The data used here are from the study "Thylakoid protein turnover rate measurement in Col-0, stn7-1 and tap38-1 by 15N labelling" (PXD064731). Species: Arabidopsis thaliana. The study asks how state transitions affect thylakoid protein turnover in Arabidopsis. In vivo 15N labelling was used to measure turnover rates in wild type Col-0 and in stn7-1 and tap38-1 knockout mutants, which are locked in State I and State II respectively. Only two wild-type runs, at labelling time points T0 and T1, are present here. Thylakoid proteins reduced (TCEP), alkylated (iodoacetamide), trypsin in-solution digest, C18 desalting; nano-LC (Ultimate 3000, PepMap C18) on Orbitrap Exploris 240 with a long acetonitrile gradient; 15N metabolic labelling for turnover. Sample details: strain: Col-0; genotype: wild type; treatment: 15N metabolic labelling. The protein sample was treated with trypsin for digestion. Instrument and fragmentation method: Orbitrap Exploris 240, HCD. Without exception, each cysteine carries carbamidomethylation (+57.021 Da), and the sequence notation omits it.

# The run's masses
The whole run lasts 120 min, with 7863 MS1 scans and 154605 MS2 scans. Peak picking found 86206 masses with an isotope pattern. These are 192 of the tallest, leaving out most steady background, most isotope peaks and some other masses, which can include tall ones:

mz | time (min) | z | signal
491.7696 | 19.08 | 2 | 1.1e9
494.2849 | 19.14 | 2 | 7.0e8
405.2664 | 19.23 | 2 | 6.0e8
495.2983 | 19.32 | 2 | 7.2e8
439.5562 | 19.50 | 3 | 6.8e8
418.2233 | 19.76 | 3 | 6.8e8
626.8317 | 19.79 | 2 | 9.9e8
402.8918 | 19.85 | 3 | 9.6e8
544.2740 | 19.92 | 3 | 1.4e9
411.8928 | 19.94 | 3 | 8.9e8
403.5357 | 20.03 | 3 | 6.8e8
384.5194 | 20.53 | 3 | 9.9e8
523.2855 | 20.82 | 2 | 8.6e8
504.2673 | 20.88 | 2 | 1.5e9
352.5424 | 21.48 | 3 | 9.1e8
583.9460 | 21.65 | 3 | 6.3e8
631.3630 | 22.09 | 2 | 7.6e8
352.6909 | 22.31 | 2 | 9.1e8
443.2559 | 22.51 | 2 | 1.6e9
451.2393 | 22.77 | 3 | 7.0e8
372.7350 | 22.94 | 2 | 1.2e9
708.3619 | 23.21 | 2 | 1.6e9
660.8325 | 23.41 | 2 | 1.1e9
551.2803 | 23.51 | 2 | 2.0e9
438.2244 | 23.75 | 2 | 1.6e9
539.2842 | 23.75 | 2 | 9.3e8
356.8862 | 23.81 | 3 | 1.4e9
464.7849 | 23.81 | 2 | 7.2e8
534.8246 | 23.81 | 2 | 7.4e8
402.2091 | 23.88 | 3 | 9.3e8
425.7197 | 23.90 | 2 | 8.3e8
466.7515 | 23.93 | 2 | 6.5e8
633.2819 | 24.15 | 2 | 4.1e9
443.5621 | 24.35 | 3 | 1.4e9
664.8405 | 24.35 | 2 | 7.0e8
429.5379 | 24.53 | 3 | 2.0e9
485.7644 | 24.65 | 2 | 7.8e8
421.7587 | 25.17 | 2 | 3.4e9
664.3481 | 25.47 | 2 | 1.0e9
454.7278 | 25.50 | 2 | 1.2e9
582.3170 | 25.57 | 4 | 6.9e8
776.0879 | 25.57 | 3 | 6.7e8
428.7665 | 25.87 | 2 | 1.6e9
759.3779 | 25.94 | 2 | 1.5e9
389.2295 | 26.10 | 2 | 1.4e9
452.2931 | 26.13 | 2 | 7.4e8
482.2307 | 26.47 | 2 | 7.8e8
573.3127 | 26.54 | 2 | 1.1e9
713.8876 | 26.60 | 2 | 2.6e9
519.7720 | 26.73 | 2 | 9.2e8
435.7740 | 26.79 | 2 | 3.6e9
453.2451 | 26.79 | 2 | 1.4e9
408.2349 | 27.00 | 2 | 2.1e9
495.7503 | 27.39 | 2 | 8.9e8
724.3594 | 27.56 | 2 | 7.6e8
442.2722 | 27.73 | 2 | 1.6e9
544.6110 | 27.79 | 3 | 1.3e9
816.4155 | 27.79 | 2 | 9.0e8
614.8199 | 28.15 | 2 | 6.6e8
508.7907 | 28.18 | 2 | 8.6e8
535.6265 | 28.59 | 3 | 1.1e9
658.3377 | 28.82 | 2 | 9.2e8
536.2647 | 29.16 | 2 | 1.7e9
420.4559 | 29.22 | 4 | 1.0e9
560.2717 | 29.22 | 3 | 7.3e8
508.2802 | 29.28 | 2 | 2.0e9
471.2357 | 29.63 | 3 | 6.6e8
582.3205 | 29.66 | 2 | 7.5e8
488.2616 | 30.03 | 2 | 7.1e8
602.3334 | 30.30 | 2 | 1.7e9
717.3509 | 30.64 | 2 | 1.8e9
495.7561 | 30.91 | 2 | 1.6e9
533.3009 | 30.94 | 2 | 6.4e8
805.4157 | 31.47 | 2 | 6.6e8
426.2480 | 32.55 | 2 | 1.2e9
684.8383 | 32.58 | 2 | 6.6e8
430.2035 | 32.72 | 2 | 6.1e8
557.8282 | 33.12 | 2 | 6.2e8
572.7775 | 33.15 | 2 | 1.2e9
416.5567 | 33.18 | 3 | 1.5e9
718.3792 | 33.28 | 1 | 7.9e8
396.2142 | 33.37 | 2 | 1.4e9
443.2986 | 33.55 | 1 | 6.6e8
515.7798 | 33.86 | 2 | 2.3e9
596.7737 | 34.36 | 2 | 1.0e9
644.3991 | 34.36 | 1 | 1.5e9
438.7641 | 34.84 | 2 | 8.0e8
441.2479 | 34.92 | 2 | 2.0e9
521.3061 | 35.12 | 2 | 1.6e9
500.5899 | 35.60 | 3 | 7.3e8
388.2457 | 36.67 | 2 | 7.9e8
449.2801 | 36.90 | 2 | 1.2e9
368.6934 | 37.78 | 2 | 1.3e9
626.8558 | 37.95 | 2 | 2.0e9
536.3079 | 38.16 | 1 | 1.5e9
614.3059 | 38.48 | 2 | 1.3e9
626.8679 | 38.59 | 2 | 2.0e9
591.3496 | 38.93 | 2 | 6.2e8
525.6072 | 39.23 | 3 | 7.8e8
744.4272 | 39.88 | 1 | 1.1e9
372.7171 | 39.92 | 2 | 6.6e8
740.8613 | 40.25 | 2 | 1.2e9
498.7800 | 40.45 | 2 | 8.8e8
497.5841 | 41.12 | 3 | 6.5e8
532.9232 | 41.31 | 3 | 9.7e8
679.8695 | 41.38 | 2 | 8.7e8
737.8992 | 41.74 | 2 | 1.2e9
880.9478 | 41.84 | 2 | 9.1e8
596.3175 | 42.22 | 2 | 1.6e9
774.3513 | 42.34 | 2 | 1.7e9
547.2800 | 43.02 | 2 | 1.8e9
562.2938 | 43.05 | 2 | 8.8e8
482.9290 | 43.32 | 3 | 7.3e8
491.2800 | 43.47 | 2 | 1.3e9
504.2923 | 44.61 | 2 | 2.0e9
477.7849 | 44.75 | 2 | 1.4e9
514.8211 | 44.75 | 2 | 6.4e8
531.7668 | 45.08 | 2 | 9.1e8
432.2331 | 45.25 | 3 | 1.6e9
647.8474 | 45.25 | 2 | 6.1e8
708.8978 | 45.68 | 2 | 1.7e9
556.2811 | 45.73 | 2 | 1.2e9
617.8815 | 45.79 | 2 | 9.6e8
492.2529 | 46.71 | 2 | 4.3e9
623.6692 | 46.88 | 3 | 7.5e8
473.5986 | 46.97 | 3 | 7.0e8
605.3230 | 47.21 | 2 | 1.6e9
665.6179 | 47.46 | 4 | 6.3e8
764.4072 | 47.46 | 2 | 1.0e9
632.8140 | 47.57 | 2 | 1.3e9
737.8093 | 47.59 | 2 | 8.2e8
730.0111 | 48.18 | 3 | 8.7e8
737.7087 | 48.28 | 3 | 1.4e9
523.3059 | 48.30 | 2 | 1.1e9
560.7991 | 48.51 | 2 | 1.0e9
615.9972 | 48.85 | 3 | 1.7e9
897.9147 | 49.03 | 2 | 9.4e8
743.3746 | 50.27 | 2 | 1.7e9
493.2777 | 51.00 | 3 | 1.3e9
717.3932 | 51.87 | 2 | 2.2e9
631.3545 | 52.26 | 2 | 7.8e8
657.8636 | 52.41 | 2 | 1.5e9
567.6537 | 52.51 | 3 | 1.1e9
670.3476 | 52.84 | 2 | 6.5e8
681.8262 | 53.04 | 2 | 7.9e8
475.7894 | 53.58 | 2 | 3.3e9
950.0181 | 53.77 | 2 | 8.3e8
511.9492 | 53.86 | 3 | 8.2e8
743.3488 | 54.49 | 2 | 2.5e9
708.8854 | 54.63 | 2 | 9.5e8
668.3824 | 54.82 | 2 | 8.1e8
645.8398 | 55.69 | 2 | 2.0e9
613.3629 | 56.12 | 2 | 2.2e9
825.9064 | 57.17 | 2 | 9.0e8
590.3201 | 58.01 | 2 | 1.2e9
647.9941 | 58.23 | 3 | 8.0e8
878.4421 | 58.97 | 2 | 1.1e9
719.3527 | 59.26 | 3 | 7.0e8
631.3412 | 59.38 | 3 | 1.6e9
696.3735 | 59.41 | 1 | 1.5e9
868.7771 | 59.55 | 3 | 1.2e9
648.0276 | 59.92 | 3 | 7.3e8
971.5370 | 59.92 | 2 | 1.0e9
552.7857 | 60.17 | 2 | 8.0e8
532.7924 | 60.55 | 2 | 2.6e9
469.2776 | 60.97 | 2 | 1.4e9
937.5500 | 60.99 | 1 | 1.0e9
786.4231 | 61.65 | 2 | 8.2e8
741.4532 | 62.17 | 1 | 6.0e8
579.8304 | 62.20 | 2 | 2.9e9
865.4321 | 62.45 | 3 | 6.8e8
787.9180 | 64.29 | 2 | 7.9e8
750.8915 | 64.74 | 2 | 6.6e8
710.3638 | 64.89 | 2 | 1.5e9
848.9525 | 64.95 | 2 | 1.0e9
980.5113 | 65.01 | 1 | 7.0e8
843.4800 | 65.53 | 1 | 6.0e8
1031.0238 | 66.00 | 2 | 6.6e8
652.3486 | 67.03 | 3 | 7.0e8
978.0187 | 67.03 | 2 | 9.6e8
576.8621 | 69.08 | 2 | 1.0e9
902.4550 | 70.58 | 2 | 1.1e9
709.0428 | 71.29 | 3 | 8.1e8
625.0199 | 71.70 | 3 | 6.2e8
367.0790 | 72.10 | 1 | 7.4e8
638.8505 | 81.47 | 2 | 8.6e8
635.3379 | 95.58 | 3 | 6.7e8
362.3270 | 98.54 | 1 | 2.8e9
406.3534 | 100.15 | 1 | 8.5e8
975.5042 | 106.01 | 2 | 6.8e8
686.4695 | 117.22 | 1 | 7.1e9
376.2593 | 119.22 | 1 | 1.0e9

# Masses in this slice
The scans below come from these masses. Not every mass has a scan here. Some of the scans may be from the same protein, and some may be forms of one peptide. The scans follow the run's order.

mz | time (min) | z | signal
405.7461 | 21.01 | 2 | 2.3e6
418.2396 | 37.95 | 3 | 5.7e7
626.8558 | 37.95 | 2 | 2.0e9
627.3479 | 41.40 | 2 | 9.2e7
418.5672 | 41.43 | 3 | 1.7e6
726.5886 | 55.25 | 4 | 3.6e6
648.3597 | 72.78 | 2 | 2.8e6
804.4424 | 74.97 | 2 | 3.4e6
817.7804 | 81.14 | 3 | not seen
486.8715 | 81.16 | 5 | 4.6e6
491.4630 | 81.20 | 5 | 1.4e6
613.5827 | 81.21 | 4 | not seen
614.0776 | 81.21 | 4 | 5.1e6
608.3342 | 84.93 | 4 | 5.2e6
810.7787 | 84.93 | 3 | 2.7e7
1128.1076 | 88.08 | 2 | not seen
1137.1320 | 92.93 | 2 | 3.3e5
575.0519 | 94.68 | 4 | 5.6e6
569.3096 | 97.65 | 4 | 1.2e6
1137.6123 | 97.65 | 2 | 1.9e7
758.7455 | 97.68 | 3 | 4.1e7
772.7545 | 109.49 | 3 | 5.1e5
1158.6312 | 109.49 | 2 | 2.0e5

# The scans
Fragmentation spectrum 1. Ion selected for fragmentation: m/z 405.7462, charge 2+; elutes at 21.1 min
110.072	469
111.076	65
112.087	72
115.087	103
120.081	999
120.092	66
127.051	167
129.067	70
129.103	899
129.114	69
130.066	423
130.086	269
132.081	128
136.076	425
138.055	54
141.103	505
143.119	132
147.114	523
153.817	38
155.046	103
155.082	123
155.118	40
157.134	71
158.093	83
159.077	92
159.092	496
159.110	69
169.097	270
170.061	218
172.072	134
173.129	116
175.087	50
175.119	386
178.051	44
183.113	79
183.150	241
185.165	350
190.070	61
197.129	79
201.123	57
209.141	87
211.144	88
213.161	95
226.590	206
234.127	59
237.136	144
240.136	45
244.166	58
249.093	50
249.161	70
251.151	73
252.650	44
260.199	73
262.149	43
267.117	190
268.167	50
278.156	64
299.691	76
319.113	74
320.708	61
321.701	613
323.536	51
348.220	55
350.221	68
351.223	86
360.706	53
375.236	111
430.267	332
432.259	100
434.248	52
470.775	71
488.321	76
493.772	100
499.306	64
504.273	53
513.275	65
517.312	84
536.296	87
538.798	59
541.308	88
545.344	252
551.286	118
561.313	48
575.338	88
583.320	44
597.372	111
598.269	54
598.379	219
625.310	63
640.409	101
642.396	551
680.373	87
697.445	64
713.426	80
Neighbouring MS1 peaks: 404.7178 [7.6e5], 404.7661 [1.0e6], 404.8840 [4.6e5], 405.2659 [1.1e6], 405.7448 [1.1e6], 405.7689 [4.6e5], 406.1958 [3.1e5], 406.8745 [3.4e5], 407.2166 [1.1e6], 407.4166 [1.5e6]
Marked peaks:
mz,ion
175.119,y1 +R
262.149,y2 +S
375.236,y3 +I
488.321,y4 +I
545.344,y5 +G
642.396,y6 +P
321.701,y6^2+
713.426,y7 +A
169.097,b2 +PA
158.093,y1-17
141.103,a2
268.167,int(PGI)
112.087,immonium R-17
129.114,immonium R
Sequences that fit:
* PAPGIISR (prob. 0.99)
Source protein: ATP synthase subunit alpha, chloroplastic (atpA, P56757)

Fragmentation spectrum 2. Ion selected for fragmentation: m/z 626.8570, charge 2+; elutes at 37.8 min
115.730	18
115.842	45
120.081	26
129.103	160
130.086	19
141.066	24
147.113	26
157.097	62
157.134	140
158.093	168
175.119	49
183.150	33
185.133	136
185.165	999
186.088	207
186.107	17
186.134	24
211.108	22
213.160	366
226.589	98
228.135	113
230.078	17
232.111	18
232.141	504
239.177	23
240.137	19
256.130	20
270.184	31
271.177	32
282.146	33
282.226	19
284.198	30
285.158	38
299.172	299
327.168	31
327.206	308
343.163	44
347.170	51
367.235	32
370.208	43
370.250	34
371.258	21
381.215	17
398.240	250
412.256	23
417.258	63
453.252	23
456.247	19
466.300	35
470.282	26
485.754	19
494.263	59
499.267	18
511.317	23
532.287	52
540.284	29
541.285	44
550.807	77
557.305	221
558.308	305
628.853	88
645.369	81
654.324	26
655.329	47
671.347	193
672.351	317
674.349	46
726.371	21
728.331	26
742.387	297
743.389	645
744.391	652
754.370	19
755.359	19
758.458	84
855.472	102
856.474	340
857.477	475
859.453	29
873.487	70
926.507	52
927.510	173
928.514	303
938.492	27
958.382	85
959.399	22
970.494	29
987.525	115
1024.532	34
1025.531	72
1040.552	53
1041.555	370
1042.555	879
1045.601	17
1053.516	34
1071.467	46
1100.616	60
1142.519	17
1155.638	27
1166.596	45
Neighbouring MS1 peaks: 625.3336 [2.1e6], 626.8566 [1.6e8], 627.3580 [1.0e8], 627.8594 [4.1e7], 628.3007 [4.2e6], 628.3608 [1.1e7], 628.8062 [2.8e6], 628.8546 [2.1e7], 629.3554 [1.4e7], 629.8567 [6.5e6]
Marked peaks:
mz,ion
175.119,y1 +R
232.141,y2 +G
347.170,y3 +D
557.305,y5 +PI
671.347,y6 +N
742.387,y7 +A
855.472,y8 +L
926.507,y9 +A
1040.552,y10 +N
213.160,b2 +VI
327.206,b3 +N
398.240,b4 +A
158.093,y1-17
540.284,y5-17
654.324,y6-17
381.215,b4-17
185.165,a2
299.172,int(INA)
370.208,int(NALA)
412.256,int(INAL)
Sequences that fit:
* VINALANPIDGR (prob. 0.99)
Source protein: ATP synthase subunit alpha, chloroplastic (atpA, P56757)

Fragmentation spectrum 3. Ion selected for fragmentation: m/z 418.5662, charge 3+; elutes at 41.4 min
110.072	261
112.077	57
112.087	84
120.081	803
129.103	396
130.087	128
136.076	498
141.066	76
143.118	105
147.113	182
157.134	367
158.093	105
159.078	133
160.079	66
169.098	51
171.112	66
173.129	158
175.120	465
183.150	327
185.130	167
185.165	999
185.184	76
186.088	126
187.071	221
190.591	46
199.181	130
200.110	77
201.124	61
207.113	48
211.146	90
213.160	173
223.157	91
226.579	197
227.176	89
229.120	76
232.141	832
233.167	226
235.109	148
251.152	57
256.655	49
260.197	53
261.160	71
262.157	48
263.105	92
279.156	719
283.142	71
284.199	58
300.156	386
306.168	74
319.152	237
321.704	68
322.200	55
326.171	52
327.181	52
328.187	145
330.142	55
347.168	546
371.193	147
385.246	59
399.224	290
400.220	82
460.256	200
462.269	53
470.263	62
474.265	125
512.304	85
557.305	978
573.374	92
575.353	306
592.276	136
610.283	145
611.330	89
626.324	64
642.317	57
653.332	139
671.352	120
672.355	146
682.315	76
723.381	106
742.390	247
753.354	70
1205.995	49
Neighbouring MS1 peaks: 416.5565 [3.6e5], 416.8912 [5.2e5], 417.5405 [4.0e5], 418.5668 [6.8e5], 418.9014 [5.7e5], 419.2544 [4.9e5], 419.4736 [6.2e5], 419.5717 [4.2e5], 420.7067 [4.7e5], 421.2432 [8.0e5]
Relative to scan 2, this peptide measures about 0.98 Da heavier. Shared peaks include that scan's b2, y1, y2, y3, y5, y6 and y7. Moved by the same mass: scan 2's b3 to 328.187, b4 to 399.224.
Marked peaks:
mz,ion
175.120,y1 +R
232.141,y2 +G
347.168,y3 +D
460.256,y4 +I
557.305,y5 +P
279.156,y5^2+
671.352,y6 +N
742.390,y7 +A
213.160,b2 +VI
328.187,b3 +N[Deamidated]
399.224,b4 +A
512.304,b5 +L
158.093,y1-17
330.142,y3-17
653.332,y6-18
185.165,a2
157.134,int(AL-28)
159.078,int(N[Deamidated]A-28)
183.150,int(PI-28)
185.130,int(AL)
186.088,int(AN)
187.071,int(N[Deamidated]A)
201.124,int(IN[Deamidated]-28)
211.146,int(PI)
229.120,int(IN[Deamidated])
283.142,int(ANP)
300.156,int(IN[Deamidated]A)
326.171,int(PID)
371.193,int(N[Deamidated]ALA)
112.087,immonium R-17
Sequences that fit:
* VIN[Deamidated]ALANPIDGR (prob. 0.99)
Source protein: ATP synthase subunit alpha, chloroplastic (atpA, P56757)

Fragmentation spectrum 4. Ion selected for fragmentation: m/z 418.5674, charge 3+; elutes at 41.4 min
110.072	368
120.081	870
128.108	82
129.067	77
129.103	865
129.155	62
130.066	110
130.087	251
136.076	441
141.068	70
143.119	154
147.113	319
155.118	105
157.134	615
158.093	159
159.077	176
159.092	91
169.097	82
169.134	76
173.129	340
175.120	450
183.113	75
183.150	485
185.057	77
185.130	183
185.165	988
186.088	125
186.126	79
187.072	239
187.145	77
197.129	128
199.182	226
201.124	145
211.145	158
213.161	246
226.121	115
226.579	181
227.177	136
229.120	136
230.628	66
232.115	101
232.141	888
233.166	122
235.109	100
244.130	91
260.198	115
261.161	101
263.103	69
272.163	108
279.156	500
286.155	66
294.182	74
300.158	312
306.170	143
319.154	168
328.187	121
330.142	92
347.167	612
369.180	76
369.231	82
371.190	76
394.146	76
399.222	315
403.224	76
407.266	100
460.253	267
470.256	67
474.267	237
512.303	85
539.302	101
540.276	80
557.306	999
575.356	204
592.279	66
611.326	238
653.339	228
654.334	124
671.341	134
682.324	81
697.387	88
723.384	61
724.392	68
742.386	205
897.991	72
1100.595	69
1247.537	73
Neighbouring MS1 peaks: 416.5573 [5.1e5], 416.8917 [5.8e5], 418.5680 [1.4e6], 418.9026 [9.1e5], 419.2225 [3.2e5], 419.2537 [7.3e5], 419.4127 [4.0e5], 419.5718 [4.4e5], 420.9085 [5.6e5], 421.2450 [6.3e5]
Same precursor as scan 3 and at about the same time. The peaks in common include that scan's y1, y2, y3, y4, y5, y5^2+, y6 and y7.
Marked peaks:
mz,ion
175.120,y1 +R
232.141,y2 +G
347.167,y3 +D
460.253,y4 +I
230.628,y4^2+
557.306,y5 +P
279.156,y5^2+
671.341,y6 +N
742.386,y7 +A
213.161,b2 +VI
328.187,b3 +N[Deamidated]
399.222,b4 +A
512.303,b5 +L
697.387,b7 +AN
158.093,y1-17
330.142,y3-17
539.302,y5-18
540.276,y5-17
653.339,y6-18
185.165,a2
300.158,int(IN[Deamidated]A)
371.190,int(N[Deamidated]ALA)
Sequences that fit:
* VIN[Deamidated]ALANPIDGR (prob. 0.99)
Source protein: ATP synthase subunit alpha, chloroplastic (atpA, P56757)

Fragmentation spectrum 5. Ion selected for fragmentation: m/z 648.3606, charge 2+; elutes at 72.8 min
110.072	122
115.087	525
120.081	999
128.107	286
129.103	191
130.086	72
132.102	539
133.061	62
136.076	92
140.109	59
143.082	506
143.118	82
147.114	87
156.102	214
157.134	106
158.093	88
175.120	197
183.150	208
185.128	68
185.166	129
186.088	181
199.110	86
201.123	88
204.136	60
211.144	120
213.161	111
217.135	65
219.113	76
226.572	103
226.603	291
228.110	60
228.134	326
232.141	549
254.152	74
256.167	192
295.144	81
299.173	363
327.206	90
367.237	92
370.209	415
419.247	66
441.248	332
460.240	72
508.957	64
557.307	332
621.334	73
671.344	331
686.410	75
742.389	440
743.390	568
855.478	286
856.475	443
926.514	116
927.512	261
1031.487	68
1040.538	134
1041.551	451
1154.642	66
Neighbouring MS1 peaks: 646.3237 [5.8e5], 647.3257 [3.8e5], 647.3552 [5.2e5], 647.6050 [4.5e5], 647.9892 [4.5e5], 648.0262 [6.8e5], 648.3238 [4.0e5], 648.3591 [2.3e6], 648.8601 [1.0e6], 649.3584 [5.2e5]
Compared with scan 2, this peptide measures about 43.01 Da heavier. Recurring here: scan 2's y1, y2, y5, y6, y7, y8 and y9. Shifted by that mass: that scan's b2 to 256.167, b3 to 370.209, b4 to 441.248.
Marked peaks:
mz,ion
175.120,y1 +R
232.141,y2 +G
557.307,y5 +PID
671.344,y6 +N
742.389,y7 +A
855.478,y8 +L
926.514,y9 +A
143.082,b1 +[Carbamyl]-V
256.167,b2 +I
370.209,b3 +N
441.248,b4 +A
158.093,y1-17
115.087,a1
299.173,int(INA)
Sequences that fit:
* [Carbamyl]-VINALANPIDGR (prob. 0.90)
Source protein: ATP synthase subunit alpha, chloroplastic (atpA, P56757)

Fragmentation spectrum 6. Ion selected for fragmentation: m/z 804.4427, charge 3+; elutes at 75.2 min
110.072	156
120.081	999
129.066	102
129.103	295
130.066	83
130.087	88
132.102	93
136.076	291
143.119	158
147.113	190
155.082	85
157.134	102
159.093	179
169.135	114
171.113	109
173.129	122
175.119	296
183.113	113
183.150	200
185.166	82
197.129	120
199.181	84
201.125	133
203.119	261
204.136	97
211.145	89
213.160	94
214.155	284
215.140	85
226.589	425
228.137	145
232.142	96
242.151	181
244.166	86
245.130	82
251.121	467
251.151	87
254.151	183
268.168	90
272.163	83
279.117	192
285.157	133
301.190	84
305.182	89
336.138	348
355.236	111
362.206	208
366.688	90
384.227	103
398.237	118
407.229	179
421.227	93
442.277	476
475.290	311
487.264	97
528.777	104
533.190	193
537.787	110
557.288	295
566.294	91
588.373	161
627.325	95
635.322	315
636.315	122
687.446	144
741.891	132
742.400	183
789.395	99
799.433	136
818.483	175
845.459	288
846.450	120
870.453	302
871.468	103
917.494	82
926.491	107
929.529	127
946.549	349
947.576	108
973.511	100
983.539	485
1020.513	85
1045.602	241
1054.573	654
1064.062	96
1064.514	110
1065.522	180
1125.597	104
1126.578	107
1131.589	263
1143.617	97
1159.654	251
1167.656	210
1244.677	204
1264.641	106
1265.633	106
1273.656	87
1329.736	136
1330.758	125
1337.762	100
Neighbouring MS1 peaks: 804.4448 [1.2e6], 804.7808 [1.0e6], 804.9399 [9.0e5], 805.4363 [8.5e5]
Marked peaks:
mz,ion
175.119,y1 +R
232.142,y2 +G
442.277,y4 +PI
870.453,y8
983.539,y9 +I
1054.573,y10 +A
1167.656,y11 +I
1337.762,y13 +GL
635.322,b5
366.688,b6^2+ +P
845.459,b7 +L
973.511,b8 +Q
487.264,b8^2+
537.787,b9^2+ +T
1131.589,b10 +G
566.294,b10^2+
1244.677,b11 +L
245.130,b4-17^2+
528.777,b9-18^2+
557.288,b10-18^2+
254.151,int(TGL-18)
268.168,int(PIG)
272.163,int(TGL)
355.236,int(GLIA)
136.076,immonium Y
Sequences that fit:
* RSVYEPLQTGLIAID[Dehydrated]SMIPIGR (prob. 0.65)
* RSVYEPLQTGLIAIDS[Dehydrated]MIPIGR (prob. 0.15)
* another sequence or form (prob. 0.20)
The site of the modification is ambiguous.
Source protein: ATP synthase subunit alpha, chloroplastic (atpA, P56757)

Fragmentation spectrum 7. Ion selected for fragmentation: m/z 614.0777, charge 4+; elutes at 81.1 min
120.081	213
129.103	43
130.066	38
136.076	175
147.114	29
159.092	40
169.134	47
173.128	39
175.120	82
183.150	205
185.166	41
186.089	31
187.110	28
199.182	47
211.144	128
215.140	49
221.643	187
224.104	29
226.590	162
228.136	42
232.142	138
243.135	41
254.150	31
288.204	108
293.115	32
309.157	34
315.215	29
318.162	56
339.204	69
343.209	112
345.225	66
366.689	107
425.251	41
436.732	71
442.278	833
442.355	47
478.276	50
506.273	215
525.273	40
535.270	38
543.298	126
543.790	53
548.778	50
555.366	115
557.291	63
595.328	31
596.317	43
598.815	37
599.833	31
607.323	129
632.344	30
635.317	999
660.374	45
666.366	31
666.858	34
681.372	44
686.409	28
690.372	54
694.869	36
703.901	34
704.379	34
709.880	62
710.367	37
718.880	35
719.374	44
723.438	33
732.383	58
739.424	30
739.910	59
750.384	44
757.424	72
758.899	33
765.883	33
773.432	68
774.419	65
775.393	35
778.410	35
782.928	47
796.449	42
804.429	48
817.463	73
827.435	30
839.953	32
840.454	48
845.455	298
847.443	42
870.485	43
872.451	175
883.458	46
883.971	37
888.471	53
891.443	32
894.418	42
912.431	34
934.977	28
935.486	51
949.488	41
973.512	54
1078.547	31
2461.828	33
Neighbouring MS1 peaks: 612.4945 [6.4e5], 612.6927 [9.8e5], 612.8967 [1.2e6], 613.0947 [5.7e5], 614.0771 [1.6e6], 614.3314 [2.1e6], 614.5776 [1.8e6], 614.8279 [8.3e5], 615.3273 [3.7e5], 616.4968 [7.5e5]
Marked peaks:
mz,ion
175.120,y1 +R
232.142,y2 +G
345.225,y3 +I
442.278,y4 +P
221.643,y4^2+
555.366,y5 +I
686.409,y6 +M
773.432,y7 +S
912.431,y8 +D[Cation:Al]
548.778,y10^2+ +AI
690.372,y13^2+ +GLI
343.209,b3 +RSV
506.273,b4 +Y
635.317,b5 +E
318.162,b5^2+
366.689,b6^2+ +P
845.455,b7 +L
973.512,b8 +Q
425.251,y4-17
894.418,y8-18
1078.547,y10-18
596.317,y11-18^2+
681.372,y13-18^2+
732.383,y14-17^2+
309.157,b5-18^2+
827.435,b7-18
557.291,b10-18^2+
315.215,a3
478.276,a4
607.323,a5
817.463,a7
183.150,int(PL-28)
187.110,int(SV)
211.144,int(PL)
293.115,int(YE)
339.204,int(PLQ)
136.076,immonium Y
Sequences that fit:
* RSVYEPLQTGLIAIDSMIPIGR + an aluminium ion in place of three protons (+23.958 Da) (site open) (prob. 0.90)
Source protein: ATP synthase subunit alpha, chloroplastic (atpA, P56757)

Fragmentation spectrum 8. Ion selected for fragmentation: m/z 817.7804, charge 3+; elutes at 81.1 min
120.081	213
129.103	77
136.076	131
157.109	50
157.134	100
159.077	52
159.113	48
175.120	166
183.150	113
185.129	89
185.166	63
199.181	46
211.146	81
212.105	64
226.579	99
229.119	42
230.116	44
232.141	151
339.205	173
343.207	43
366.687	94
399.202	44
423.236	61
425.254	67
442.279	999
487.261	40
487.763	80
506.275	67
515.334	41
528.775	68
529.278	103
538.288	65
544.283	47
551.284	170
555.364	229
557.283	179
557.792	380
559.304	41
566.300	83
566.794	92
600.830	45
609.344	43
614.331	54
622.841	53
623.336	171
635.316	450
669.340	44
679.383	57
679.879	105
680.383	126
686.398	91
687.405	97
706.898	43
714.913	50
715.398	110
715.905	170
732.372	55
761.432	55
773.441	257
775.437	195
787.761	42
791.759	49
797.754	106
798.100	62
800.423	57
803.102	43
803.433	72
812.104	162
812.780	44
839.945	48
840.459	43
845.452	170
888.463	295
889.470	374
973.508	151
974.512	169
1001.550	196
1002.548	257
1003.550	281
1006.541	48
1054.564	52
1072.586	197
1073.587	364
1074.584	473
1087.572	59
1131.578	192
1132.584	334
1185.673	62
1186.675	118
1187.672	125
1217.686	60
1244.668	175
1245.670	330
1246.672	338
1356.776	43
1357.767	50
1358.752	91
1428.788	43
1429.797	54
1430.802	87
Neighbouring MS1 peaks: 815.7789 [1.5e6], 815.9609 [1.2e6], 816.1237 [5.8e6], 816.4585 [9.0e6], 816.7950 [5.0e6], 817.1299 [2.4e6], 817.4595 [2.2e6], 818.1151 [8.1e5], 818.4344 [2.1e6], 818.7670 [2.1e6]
Against scan 7, the neutral mass is about 1.96 Da lighter. The peaks in common include scan 7's b7, b8, y1, y2, y4, y5, y6 and y7.
Marked peaks:
mz,ion
175.120,y1 +R
232.141,y2 +G
442.279,y4 +PI
555.364,y5 +I
686.398,y6 +M
773.441,y7 +S
343.207,b3 +RSV
506.275,b4 +Y
635.316,b5 +E
732.372,b6 +P
366.687,b6^2+
845.452,b7 +L
423.236,b7^2+
973.508,b8 +Q
487.261,b8^2+
1131.578,b10 +TG
566.300,b10^2+
1244.668,b11 +L
622.841,b11^2+
1357.767,b12 +I
679.383,b12^2+
1428.788,b13 +A
839.945,b15^2+ +ID[Cation:Na]
157.109,y1-18
425.254,y4-17
680.383,y13-18^2+
528.775,b9-18^2+
529.278,b9-17^2+
557.283,b10-18^2+
614.331,b11-17^2+
812.104,p-17^3+
339.205,int(PLQ)
136.076,immonium Y
974.512,b8 M+1
1429.797,b13 M+1
1430.802,b13 M+2
Sequences that fit:
* RSVYEPLQTGLIAIDSMIPIGR with a sodium ion in place of a proton (+21.982 Da) (unlocalised) (prob. 0.90)
Source protein: ATP synthase subunit alpha, chloroplastic (atpA, P56757)

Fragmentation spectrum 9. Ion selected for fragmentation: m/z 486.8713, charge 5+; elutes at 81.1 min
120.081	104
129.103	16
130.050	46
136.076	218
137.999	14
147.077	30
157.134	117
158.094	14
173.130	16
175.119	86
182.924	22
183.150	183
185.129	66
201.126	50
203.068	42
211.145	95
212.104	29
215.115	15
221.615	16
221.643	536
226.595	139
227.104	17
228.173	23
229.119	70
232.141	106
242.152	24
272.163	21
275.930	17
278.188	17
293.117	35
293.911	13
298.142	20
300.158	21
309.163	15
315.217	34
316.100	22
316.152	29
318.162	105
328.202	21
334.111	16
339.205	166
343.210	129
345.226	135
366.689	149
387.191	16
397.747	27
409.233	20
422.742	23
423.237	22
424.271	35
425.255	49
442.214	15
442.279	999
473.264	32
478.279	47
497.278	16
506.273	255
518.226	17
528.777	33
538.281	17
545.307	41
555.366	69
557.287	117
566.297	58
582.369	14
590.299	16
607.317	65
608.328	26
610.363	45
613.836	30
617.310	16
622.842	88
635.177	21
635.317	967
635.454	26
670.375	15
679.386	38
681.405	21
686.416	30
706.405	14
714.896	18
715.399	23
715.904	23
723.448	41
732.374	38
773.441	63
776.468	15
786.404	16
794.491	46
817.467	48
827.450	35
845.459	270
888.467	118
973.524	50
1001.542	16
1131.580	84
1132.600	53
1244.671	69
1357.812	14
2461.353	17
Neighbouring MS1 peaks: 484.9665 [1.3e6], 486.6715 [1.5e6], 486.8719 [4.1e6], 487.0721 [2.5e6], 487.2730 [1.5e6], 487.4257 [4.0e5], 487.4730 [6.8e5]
Marked peaks:
mz,ion
175.119,y1 +R
232.141,y2 +G
345.226,y3 +I
442.279,y4 +P
221.643,y4^2+
555.366,y5 +I
278.188,y5^2+
773.441,y7 +SM
888.467,y8 +D
1001.542,y9 +I
343.210,b3 +RSV
506.273,b4 +Y
635.317,b5 +E
318.162,b5^2+
732.374,b6 +P
366.689,b6^2+
845.459,b7 +L
423.237,b7^2+
973.524,b8 +Q
1131.580,b10 +TG
566.297,b10^2+
1244.671,b11 +L
622.842,b11^2+
679.386,b12^2+ +I
714.896,b13^2+ +A
158.094,y1-17
215.115,y2-17
328.202,y3-17
424.271,y4-18
425.255,y4-17
617.310,b5-18
827.450,b7-18
528.777,b9-18^2+
557.287,b10-18^2+
613.836,b11-18^2+
670.375,b12-18^2+
315.217,a3
478.279,a4
157.134,int(IA-28)
183.150,int(PL-28)
185.129,int(IA)
201.126,int(ID-28)
203.068,int(DS)
211.145,int(PL)
227.104,int(EP)
229.119,int(ID)
242.152,int(LQ)
272.163,int(TGL)
293.117,int(YE)
298.142,int(IDS-18)
300.158,int(AID)
316.100,int(DSM-18)
316.152,int(IDS)
334.111,int(DSM)
339.205,int(PLQ)
387.191,int(AIDS)
497.278,int(PLQTG)
610.363,int(PLQTGL)
136.076,immonium Y
715.399,b13^2+ M+1
715.904,b13^2+ M+2
Sequences that fit:
* RSVYEPLQTGLIAIDSMIPIGR at M+1 (prob. 0.99)
Source protein: ATP synthase subunit alpha, chloroplastic (atpA, P56757)

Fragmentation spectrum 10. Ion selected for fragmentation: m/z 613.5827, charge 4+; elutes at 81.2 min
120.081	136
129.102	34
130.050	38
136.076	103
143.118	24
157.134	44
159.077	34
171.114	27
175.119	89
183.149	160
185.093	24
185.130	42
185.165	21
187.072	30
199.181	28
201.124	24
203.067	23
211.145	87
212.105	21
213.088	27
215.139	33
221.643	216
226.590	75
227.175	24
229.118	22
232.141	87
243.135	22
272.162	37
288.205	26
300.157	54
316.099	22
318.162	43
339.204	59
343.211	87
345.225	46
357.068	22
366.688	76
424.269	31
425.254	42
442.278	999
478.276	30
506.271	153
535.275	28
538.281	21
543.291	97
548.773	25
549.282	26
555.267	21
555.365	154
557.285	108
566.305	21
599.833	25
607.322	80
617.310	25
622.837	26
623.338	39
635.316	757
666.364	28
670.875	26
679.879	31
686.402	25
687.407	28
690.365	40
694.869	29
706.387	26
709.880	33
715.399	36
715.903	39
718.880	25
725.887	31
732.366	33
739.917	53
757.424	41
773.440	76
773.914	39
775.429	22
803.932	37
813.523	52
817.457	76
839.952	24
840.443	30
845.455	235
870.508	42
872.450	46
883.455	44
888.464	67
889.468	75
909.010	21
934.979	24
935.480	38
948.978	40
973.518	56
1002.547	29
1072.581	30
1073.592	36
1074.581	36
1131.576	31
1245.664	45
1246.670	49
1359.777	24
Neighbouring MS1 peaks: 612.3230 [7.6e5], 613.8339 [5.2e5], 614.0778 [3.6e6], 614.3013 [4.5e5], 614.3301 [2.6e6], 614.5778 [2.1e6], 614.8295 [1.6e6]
Same neutral mass and time as scan 8, whose b10^2+, b11^2+, b15^2+, y2, y4, y5, y6 and y7 recur. So it is probably the same peptide, though this scan can't settle it alone.
Marked peaks: nothing assigned
Sequences that fit: no reliable match

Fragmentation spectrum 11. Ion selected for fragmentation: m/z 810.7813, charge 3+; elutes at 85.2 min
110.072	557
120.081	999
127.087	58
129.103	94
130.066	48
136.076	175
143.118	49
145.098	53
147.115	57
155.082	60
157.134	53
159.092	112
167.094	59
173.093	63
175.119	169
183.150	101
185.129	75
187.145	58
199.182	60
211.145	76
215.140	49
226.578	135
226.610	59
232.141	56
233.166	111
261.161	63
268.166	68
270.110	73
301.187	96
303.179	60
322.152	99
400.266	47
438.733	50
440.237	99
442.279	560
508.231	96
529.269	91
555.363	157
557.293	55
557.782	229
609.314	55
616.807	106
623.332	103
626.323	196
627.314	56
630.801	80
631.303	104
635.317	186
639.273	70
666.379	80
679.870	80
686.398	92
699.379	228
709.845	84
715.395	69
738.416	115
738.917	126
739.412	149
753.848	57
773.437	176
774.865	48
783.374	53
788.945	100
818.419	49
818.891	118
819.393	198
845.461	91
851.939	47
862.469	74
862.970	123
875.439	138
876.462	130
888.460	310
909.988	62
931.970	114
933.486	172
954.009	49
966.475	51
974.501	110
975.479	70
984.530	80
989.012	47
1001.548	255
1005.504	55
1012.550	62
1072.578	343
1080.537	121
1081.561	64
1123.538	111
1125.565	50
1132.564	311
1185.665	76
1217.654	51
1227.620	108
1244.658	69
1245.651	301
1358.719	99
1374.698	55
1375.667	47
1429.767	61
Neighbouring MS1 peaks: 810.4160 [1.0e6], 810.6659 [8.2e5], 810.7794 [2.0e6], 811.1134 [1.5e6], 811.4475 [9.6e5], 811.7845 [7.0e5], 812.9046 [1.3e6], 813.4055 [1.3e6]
Relative to scan 8, this peptide measures about 21.00 Da lighter. The peaks in common include that scan's b5, b7, y1, y2, y4, y5, y6 and y7.
Marked peaks:
mz,ion
175.119,y1 +R
232.141,y2 +G
442.279,y4 +PI
555.363,y5 +I
686.398,y6 +M
773.437,y7 +S
888.460,y8 +D
1001.548,y9 +I
1072.578,y10 +A
1185.665,y11 +I
635.317,b5
845.461,b7 +PL
974.501,b8 +Q[Deamidated]
1132.564,b10 +TG
1245.651,b11 +L
623.332,b11^2+
1358.719,b12 +I
679.870,b12^2+
1429.767,b13 +A
715.395,b13^2+
984.530,y9-17
954.009,y18-18^2+
529.269,b9-18^2+
557.782,b10-18^2+
1227.620,b11-18
1217.654,a11
268.166,int(PIG)
136.076,immonium Y
Sequences that fit:
* RSVYEPLQ[Deamidated]TGLIAIDSMIPIGR (prob. 0.98)
Source protein: ATP synthase subunit alpha, chloroplastic (atpA, P56757)

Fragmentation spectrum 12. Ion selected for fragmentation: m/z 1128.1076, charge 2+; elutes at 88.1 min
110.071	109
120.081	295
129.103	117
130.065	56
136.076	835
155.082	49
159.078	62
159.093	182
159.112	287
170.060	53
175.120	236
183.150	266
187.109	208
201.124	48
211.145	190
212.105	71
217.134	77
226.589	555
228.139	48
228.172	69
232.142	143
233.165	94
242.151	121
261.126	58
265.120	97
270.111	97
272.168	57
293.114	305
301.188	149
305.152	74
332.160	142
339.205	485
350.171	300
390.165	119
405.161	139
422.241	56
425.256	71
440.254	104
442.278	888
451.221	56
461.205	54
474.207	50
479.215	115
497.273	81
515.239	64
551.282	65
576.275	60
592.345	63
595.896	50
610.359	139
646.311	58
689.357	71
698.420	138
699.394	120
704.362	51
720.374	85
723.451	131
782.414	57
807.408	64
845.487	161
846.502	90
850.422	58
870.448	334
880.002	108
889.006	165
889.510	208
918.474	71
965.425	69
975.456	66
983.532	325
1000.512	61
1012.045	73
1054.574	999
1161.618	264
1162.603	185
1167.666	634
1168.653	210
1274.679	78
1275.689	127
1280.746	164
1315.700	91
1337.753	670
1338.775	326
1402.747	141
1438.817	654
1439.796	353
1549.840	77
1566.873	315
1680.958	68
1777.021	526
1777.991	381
Compared with scan 11, this peptide measures about 175.12 Da lighter. Recurring here: scan 11's y1, y2 and y4.
Marked peaks:
mz,ion
175.120,y1 +R
232.142,y2 +G
442.278,y4 +PI
870.448,y8
983.532,y9 +I
1054.574,y10 +A
1167.666,y11 +I
1280.746,y12 +L
1337.753,y13 +G
1438.817,y14 +T
1566.873,y15 +Q
1777.021,y17 +PL
889.006,y17^2+
187.109,b2 +SV
350.171,b3 +Y
479.215,b4 +E
576.275,b5 +P
689.357,b6 +L
918.474,b8 +QT
425.256,y4-17
1549.840,y15-17
880.002,y17-18^2+
332.160,b3-18
461.205,b4-18
159.112,a2
451.221,a4
159.078,int(TG)
183.150,int(PL-28)
211.145,int(PL)
242.151,int(LQ)
265.120,int(YE-28)
293.114,int(YE)
339.205,int(PLQ)
390.165,int(YEP)
440.254,int(PLQT)
497.273,int(PLQTG)
610.359,int(PLQTGL)
136.076,immonium Y
889.510,y17^2+ M+1
Sequences that fit:
* SVYEPLQTGLIAID[Dehydrated]SMIPIGR (prob. 0.65)
* SVYEPLQTGLIAIDS[Dehydrated]MIPIGR (prob. 0.20)
* another sequence or form (prob. 0.15)
The site of the modification is ambiguous.
Source protein: ATP synthase subunit alpha, chloroplastic (atpA, P56757)

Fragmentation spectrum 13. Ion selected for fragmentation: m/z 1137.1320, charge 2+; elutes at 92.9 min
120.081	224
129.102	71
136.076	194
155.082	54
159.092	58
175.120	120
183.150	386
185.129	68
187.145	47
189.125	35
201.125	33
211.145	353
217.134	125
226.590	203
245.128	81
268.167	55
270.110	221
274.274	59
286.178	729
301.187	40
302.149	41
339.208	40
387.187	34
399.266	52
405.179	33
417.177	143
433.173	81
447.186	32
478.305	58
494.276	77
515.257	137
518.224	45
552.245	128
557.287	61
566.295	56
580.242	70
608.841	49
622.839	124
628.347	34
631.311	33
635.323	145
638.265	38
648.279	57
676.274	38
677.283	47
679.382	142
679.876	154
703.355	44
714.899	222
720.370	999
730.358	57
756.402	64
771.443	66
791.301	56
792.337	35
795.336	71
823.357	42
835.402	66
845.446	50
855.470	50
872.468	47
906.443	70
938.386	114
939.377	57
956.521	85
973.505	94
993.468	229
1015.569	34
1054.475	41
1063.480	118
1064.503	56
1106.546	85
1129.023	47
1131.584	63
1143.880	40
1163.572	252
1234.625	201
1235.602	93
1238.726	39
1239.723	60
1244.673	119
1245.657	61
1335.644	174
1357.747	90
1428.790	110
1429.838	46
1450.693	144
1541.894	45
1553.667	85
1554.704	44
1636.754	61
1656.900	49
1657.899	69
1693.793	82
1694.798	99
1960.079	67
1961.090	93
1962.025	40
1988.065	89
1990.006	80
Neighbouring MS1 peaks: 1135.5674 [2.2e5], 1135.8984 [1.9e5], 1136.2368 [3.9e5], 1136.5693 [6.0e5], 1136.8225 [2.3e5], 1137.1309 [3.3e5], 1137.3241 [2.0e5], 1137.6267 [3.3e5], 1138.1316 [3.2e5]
Against scan 8, the neutral mass is about 178.07 Da lighter. The peaks in common include scan 8's b8, b10, b10^2+, b11, b11^2+, b12, b12^2+ and b13.
Marked peaks:
mz,ion
189.125,y2 +IG
286.178,y3 +P
399.266,y4 +I
635.323,b5
845.446,b7 +PL
973.505,b8 +Q
1131.584,b10 +TG
566.295,b10^2+
1244.673,b11 +L
622.839,b11^2+
1357.747,b12 +I
679.382,b12^2+
1428.790,b13 +A
714.899,b13^2+
1541.894,b14 +I
771.443,b14^2+
1656.900,b15 +D
872.468,b16^2+ +S
1988.065,b18 +MI
268.167,y3-18
557.287,b10-18^2+
1960.079,a18
387.187,int(AIDS)
136.076,immonium Y
1657.899,b15 M+1
1961.090,a18 M+1
Sequences that fit:
* RSVYEPLQTGLIAIDSMIPIG (prob. 0.90)
Source protein: ATP synthase subunit alpha, chloroplastic (atpA, P56757)

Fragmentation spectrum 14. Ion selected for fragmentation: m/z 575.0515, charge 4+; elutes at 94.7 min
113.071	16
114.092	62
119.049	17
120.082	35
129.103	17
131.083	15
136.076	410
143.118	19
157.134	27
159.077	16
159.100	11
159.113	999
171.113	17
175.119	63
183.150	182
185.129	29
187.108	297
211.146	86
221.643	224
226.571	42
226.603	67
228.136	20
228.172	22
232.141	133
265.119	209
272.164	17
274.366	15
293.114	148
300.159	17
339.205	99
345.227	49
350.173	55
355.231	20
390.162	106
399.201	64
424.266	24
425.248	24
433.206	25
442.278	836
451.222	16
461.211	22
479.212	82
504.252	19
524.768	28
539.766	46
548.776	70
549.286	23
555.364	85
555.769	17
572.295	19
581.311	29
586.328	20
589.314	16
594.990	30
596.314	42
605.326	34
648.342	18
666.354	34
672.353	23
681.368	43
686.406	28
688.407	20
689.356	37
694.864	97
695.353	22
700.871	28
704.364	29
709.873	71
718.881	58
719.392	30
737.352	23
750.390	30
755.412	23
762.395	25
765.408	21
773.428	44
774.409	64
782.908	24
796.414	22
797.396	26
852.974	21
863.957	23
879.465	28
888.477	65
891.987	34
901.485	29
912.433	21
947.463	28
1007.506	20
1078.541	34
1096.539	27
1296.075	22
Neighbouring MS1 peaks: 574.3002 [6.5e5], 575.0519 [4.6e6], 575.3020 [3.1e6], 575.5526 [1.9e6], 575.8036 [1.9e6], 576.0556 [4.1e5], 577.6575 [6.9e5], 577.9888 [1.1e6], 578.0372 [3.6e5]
Against scan 7, the neutral mass is about 156.10 Da lighter. Shared peaks include scan 7's y3, y4, y4^2+, y5, y6, y7, y8 and y10^2+. Moved by the same mass: that scan's b3 to 187.108 (b2 here), b4 to 350.173 (b3 here), b5 to 479.212 (b4 here), b7 to 689.356 (b6 here).
Marked peaks:
mz,ion
175.119,y1 +R
232.141,y2 +G
345.227,y3 +I
442.278,y4 +P
221.643,y4^2+
555.364,y5 +I
686.406,y6 +M
773.428,y7 +S
912.433,y8 +D[Cation:Al]
1096.539,y10 +AI
548.776,y10^2+
605.326,y11^2+ +I
187.108,b2 +SV
350.173,b3 +Y
479.212,b4 +E
689.356,b6 +PL
424.266,y4-18
425.248,y4-17
1007.506,y9-18
504.252,y9-18^2+
1078.541,y10-18
539.766,y10-18^2+
596.314,y11-18^2+
681.368,y13-18^2+
796.414,y15-17^2+
901.485,y17-17^2+
461.211,b4-18
159.113,a2
451.222,a4
131.083,int(TG-28)
143.118,int(GL-28)
157.134,int(IA-28)
159.077,int(TG)
171.113,int(GL)
183.150,int(PL-28)
185.129,int(IA)
211.146,int(PL)
265.119,int(YE-28)
272.164,int(TGL)
293.114,int(YE)
339.205,int(PLQ)
136.076,immonium Y
Sequences that fit:
* SVYEPLQTGLIAIDSMIPIGR and an aluminium ion in place of three protons (+23.958 Da), position not fixed by the fragments (prob. 0.90)
Source protein: ATP synthase subunit alpha, chloroplastic (atpA, P56757)

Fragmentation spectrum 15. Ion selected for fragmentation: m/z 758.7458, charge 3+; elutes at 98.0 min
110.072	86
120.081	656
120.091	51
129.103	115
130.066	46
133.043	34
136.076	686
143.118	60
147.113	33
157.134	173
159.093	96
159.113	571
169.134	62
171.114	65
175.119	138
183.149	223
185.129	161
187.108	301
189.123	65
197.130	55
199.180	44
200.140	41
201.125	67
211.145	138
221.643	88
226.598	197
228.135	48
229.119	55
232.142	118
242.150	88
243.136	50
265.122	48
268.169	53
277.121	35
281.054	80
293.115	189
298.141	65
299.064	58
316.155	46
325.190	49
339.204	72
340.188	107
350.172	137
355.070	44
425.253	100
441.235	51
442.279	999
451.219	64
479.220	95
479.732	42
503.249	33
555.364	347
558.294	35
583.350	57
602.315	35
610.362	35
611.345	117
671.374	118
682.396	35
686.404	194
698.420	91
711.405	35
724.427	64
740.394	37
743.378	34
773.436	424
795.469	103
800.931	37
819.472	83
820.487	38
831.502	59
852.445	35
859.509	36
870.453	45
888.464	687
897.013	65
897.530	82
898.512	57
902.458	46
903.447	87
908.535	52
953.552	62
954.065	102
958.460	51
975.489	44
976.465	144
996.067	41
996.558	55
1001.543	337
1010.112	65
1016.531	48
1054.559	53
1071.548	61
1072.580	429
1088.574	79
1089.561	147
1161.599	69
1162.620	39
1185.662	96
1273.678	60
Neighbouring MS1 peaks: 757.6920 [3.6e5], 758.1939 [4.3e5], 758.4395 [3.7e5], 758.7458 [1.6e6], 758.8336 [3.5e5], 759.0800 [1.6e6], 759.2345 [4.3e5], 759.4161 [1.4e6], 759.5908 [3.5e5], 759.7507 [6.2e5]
Against scan 11, the neutral mass is about 156.11 Da lighter. Recurring here: that scan's y4, y5, y6, y7, y8, y9, y10 and y11. Moved by the same mass: scan 11's b5 to 479.220 (b4 here), b10 to 976.465 (b9 here), b13 to 1273.678 (b12 here).
Marked peaks:
mz,ion
175.119,y1 +R
232.142,y2 +G
442.279,y4 +PI
221.643,y4^2+
555.364,y5 +I
686.404,y6 +M
773.436,y7 +S
888.464,y8 +D
1001.543,y9 +I
1072.580,y10 +A
1185.662,y11 +I
898.512,y17^2+
187.108,b2 +SV
350.172,b3 +Y
479.220,b4 +E
976.465,b9
1273.678,b12 +LIA
425.253,y4-17
870.453,y8-18
958.460,b9-18
1071.548,b10-18
159.113,a2
451.219,a4
143.118,int(GL-28)
157.134,int(IA-28)
171.114,int(GL)
183.149,int(PL-28)
185.129,int(IA)
201.125,int(ID-28)
211.145,int(PL)
229.119,int(ID)
243.136,int(LQ[Deamidated])
265.122,int(YE-28)
268.169,int(PIG)
293.115,int(YE)
340.188,int(EPL)
441.235,int(PLQ[Deamidated]T)
503.249,int(YEPL)
611.345,int(PLQ[Deamidated]TGL)
136.076,immonium Y
Sequences that fit:
* SVYEPLQ[Deamidated]TGLIAIDSMIPIGR (prob. 0.95)
Source protein: ATP synthase subunit alpha, chloroplastic (atpA, P56757)

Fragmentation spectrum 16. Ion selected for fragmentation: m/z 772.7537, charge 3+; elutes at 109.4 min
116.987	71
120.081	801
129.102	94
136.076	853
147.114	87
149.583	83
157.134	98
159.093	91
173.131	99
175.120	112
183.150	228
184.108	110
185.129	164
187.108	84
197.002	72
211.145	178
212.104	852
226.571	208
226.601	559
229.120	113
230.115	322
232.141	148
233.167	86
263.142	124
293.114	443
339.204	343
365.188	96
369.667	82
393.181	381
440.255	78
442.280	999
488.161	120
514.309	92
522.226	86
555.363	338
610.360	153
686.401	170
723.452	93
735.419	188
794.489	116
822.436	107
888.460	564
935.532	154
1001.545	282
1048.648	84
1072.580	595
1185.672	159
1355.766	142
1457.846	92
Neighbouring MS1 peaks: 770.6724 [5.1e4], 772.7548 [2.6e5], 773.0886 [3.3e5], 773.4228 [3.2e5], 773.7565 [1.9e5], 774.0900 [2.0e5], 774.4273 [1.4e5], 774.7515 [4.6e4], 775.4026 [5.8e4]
Against scan 14, this peptide measures about 19.06 Da heavier. Shared peaks include scan 14's y1, y2, y4, y5 and y6.
Marked peaks:
mz,ion
175.120,y1 +R
232.141,y2 +G
442.280,y4 +PI
555.363,y5 +I
686.401,y6 +M
888.460,y8 +DS
1001.545,y9 +I
1072.580,y10 +A
1185.672,y11 +I
1355.766,y13 +GL
230.115,b2 +[Carbamyl]-SV
393.181,b3 +Y
522.226,b4 +E
212.104,b2-18
365.188,a3
157.134,int(IA-28)
183.150,int(PL-28)
185.129,int(IA)
211.145,int(PL)
229.120,int(ID)
263.142,int(VY)
293.114,int(YE)
339.204,int(PLQ)
440.255,int(PLQT)
610.360,int(PLQTGL)
136.076,immonium Y
Sequences that fit:
* [Carbamyl]-SVYEPLQTGLIAIDSMIPIGR (prob. 0.90)
Source protein: ATP synthase subunit alpha, chloroplastic (atpA, P56757)

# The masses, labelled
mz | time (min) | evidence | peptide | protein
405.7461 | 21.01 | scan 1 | PAPGIISR | atpA
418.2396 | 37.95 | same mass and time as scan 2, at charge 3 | VINALANPIDGR | atpA
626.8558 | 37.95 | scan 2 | VINALANPIDGR | atpA
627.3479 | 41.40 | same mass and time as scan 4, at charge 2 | VIN[Deamidated]ALANPIDGR | atpA
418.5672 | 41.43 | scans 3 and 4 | VIN[Deamidated]ALANPIDGR | atpA
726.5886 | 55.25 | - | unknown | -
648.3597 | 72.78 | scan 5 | [Carbamyl]-VINALANPIDGR | atpA
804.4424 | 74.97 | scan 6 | RSVYEPLQTGLIAID[Dehydrated]SMIPIGR (site uncertain) | atpA
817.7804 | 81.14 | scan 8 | RSVYEPLQTGLIAIDSMIPIGR and a sodium ion in place of a proton (+21.982 Da), position not fixed by the fragments | atpA
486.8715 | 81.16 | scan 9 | RSVYEPLQTGLIAIDSMIPIGR at M+1 | atpA
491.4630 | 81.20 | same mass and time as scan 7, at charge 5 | RSVYEPLQTGLIAIDSMIPIGR with an aluminium ion in place of three protons (+23.958 Da) (unlocalised) | atpA
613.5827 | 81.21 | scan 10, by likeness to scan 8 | RSVYEPLQTGLIAIDSMIPIGR + a sodium ion in place of a proton (+21.982 Da) (site open) | atpA
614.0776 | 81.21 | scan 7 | RSVYEPLQTGLIAIDSMIPIGR + an aluminium ion in place of three protons (+23.958 Da) (site open) | atpA
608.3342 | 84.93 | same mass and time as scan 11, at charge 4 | RSVYEPLQ[Deamidated]TGLIAIDSMIPIGR | atpA
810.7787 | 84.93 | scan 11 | RSVYEPLQ[Deamidated]TGLIAIDSMIPIGR | atpA
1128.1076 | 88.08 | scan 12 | SVYEPLQTGLIAID[Dehydrated]SMIPIGR (site uncertain) | atpA
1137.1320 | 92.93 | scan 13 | RSVYEPLQTGLIAIDSMIPIG | atpA
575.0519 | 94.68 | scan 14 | SVYEPLQTGLIAIDSMIPIGR with an aluminium ion in place of three protons (+23.958 Da) (unlocalised) | atpA
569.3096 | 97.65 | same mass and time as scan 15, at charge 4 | SVYEPLQ[Deamidated]TGLIAIDSMIPIGR | atpA
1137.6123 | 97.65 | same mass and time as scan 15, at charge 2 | SVYEPLQ[Deamidated]TGLIAIDSMIPIGR | atpA
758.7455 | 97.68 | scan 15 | SVYEPLQ[Deamidated]TGLIAIDSMIPIGR | atpA
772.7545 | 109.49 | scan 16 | [Carbamyl]-SVYEPLQTGLIAIDSMIPIGR | atpA
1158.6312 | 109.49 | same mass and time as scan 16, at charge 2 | [Carbamyl]-SVYEPLQTGLIAIDSMIPIGR | atpA

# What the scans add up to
- Scans 1, 2, 3, 4, 5, 6, 7, 8, 9, 11, 12, 13, 14, 15 and 16: 5 peptides of ATP synthase subunit alpha, chloroplastic (atpA, P56757). These scans cover residues 108-119 and 133-162 of its 507 residues.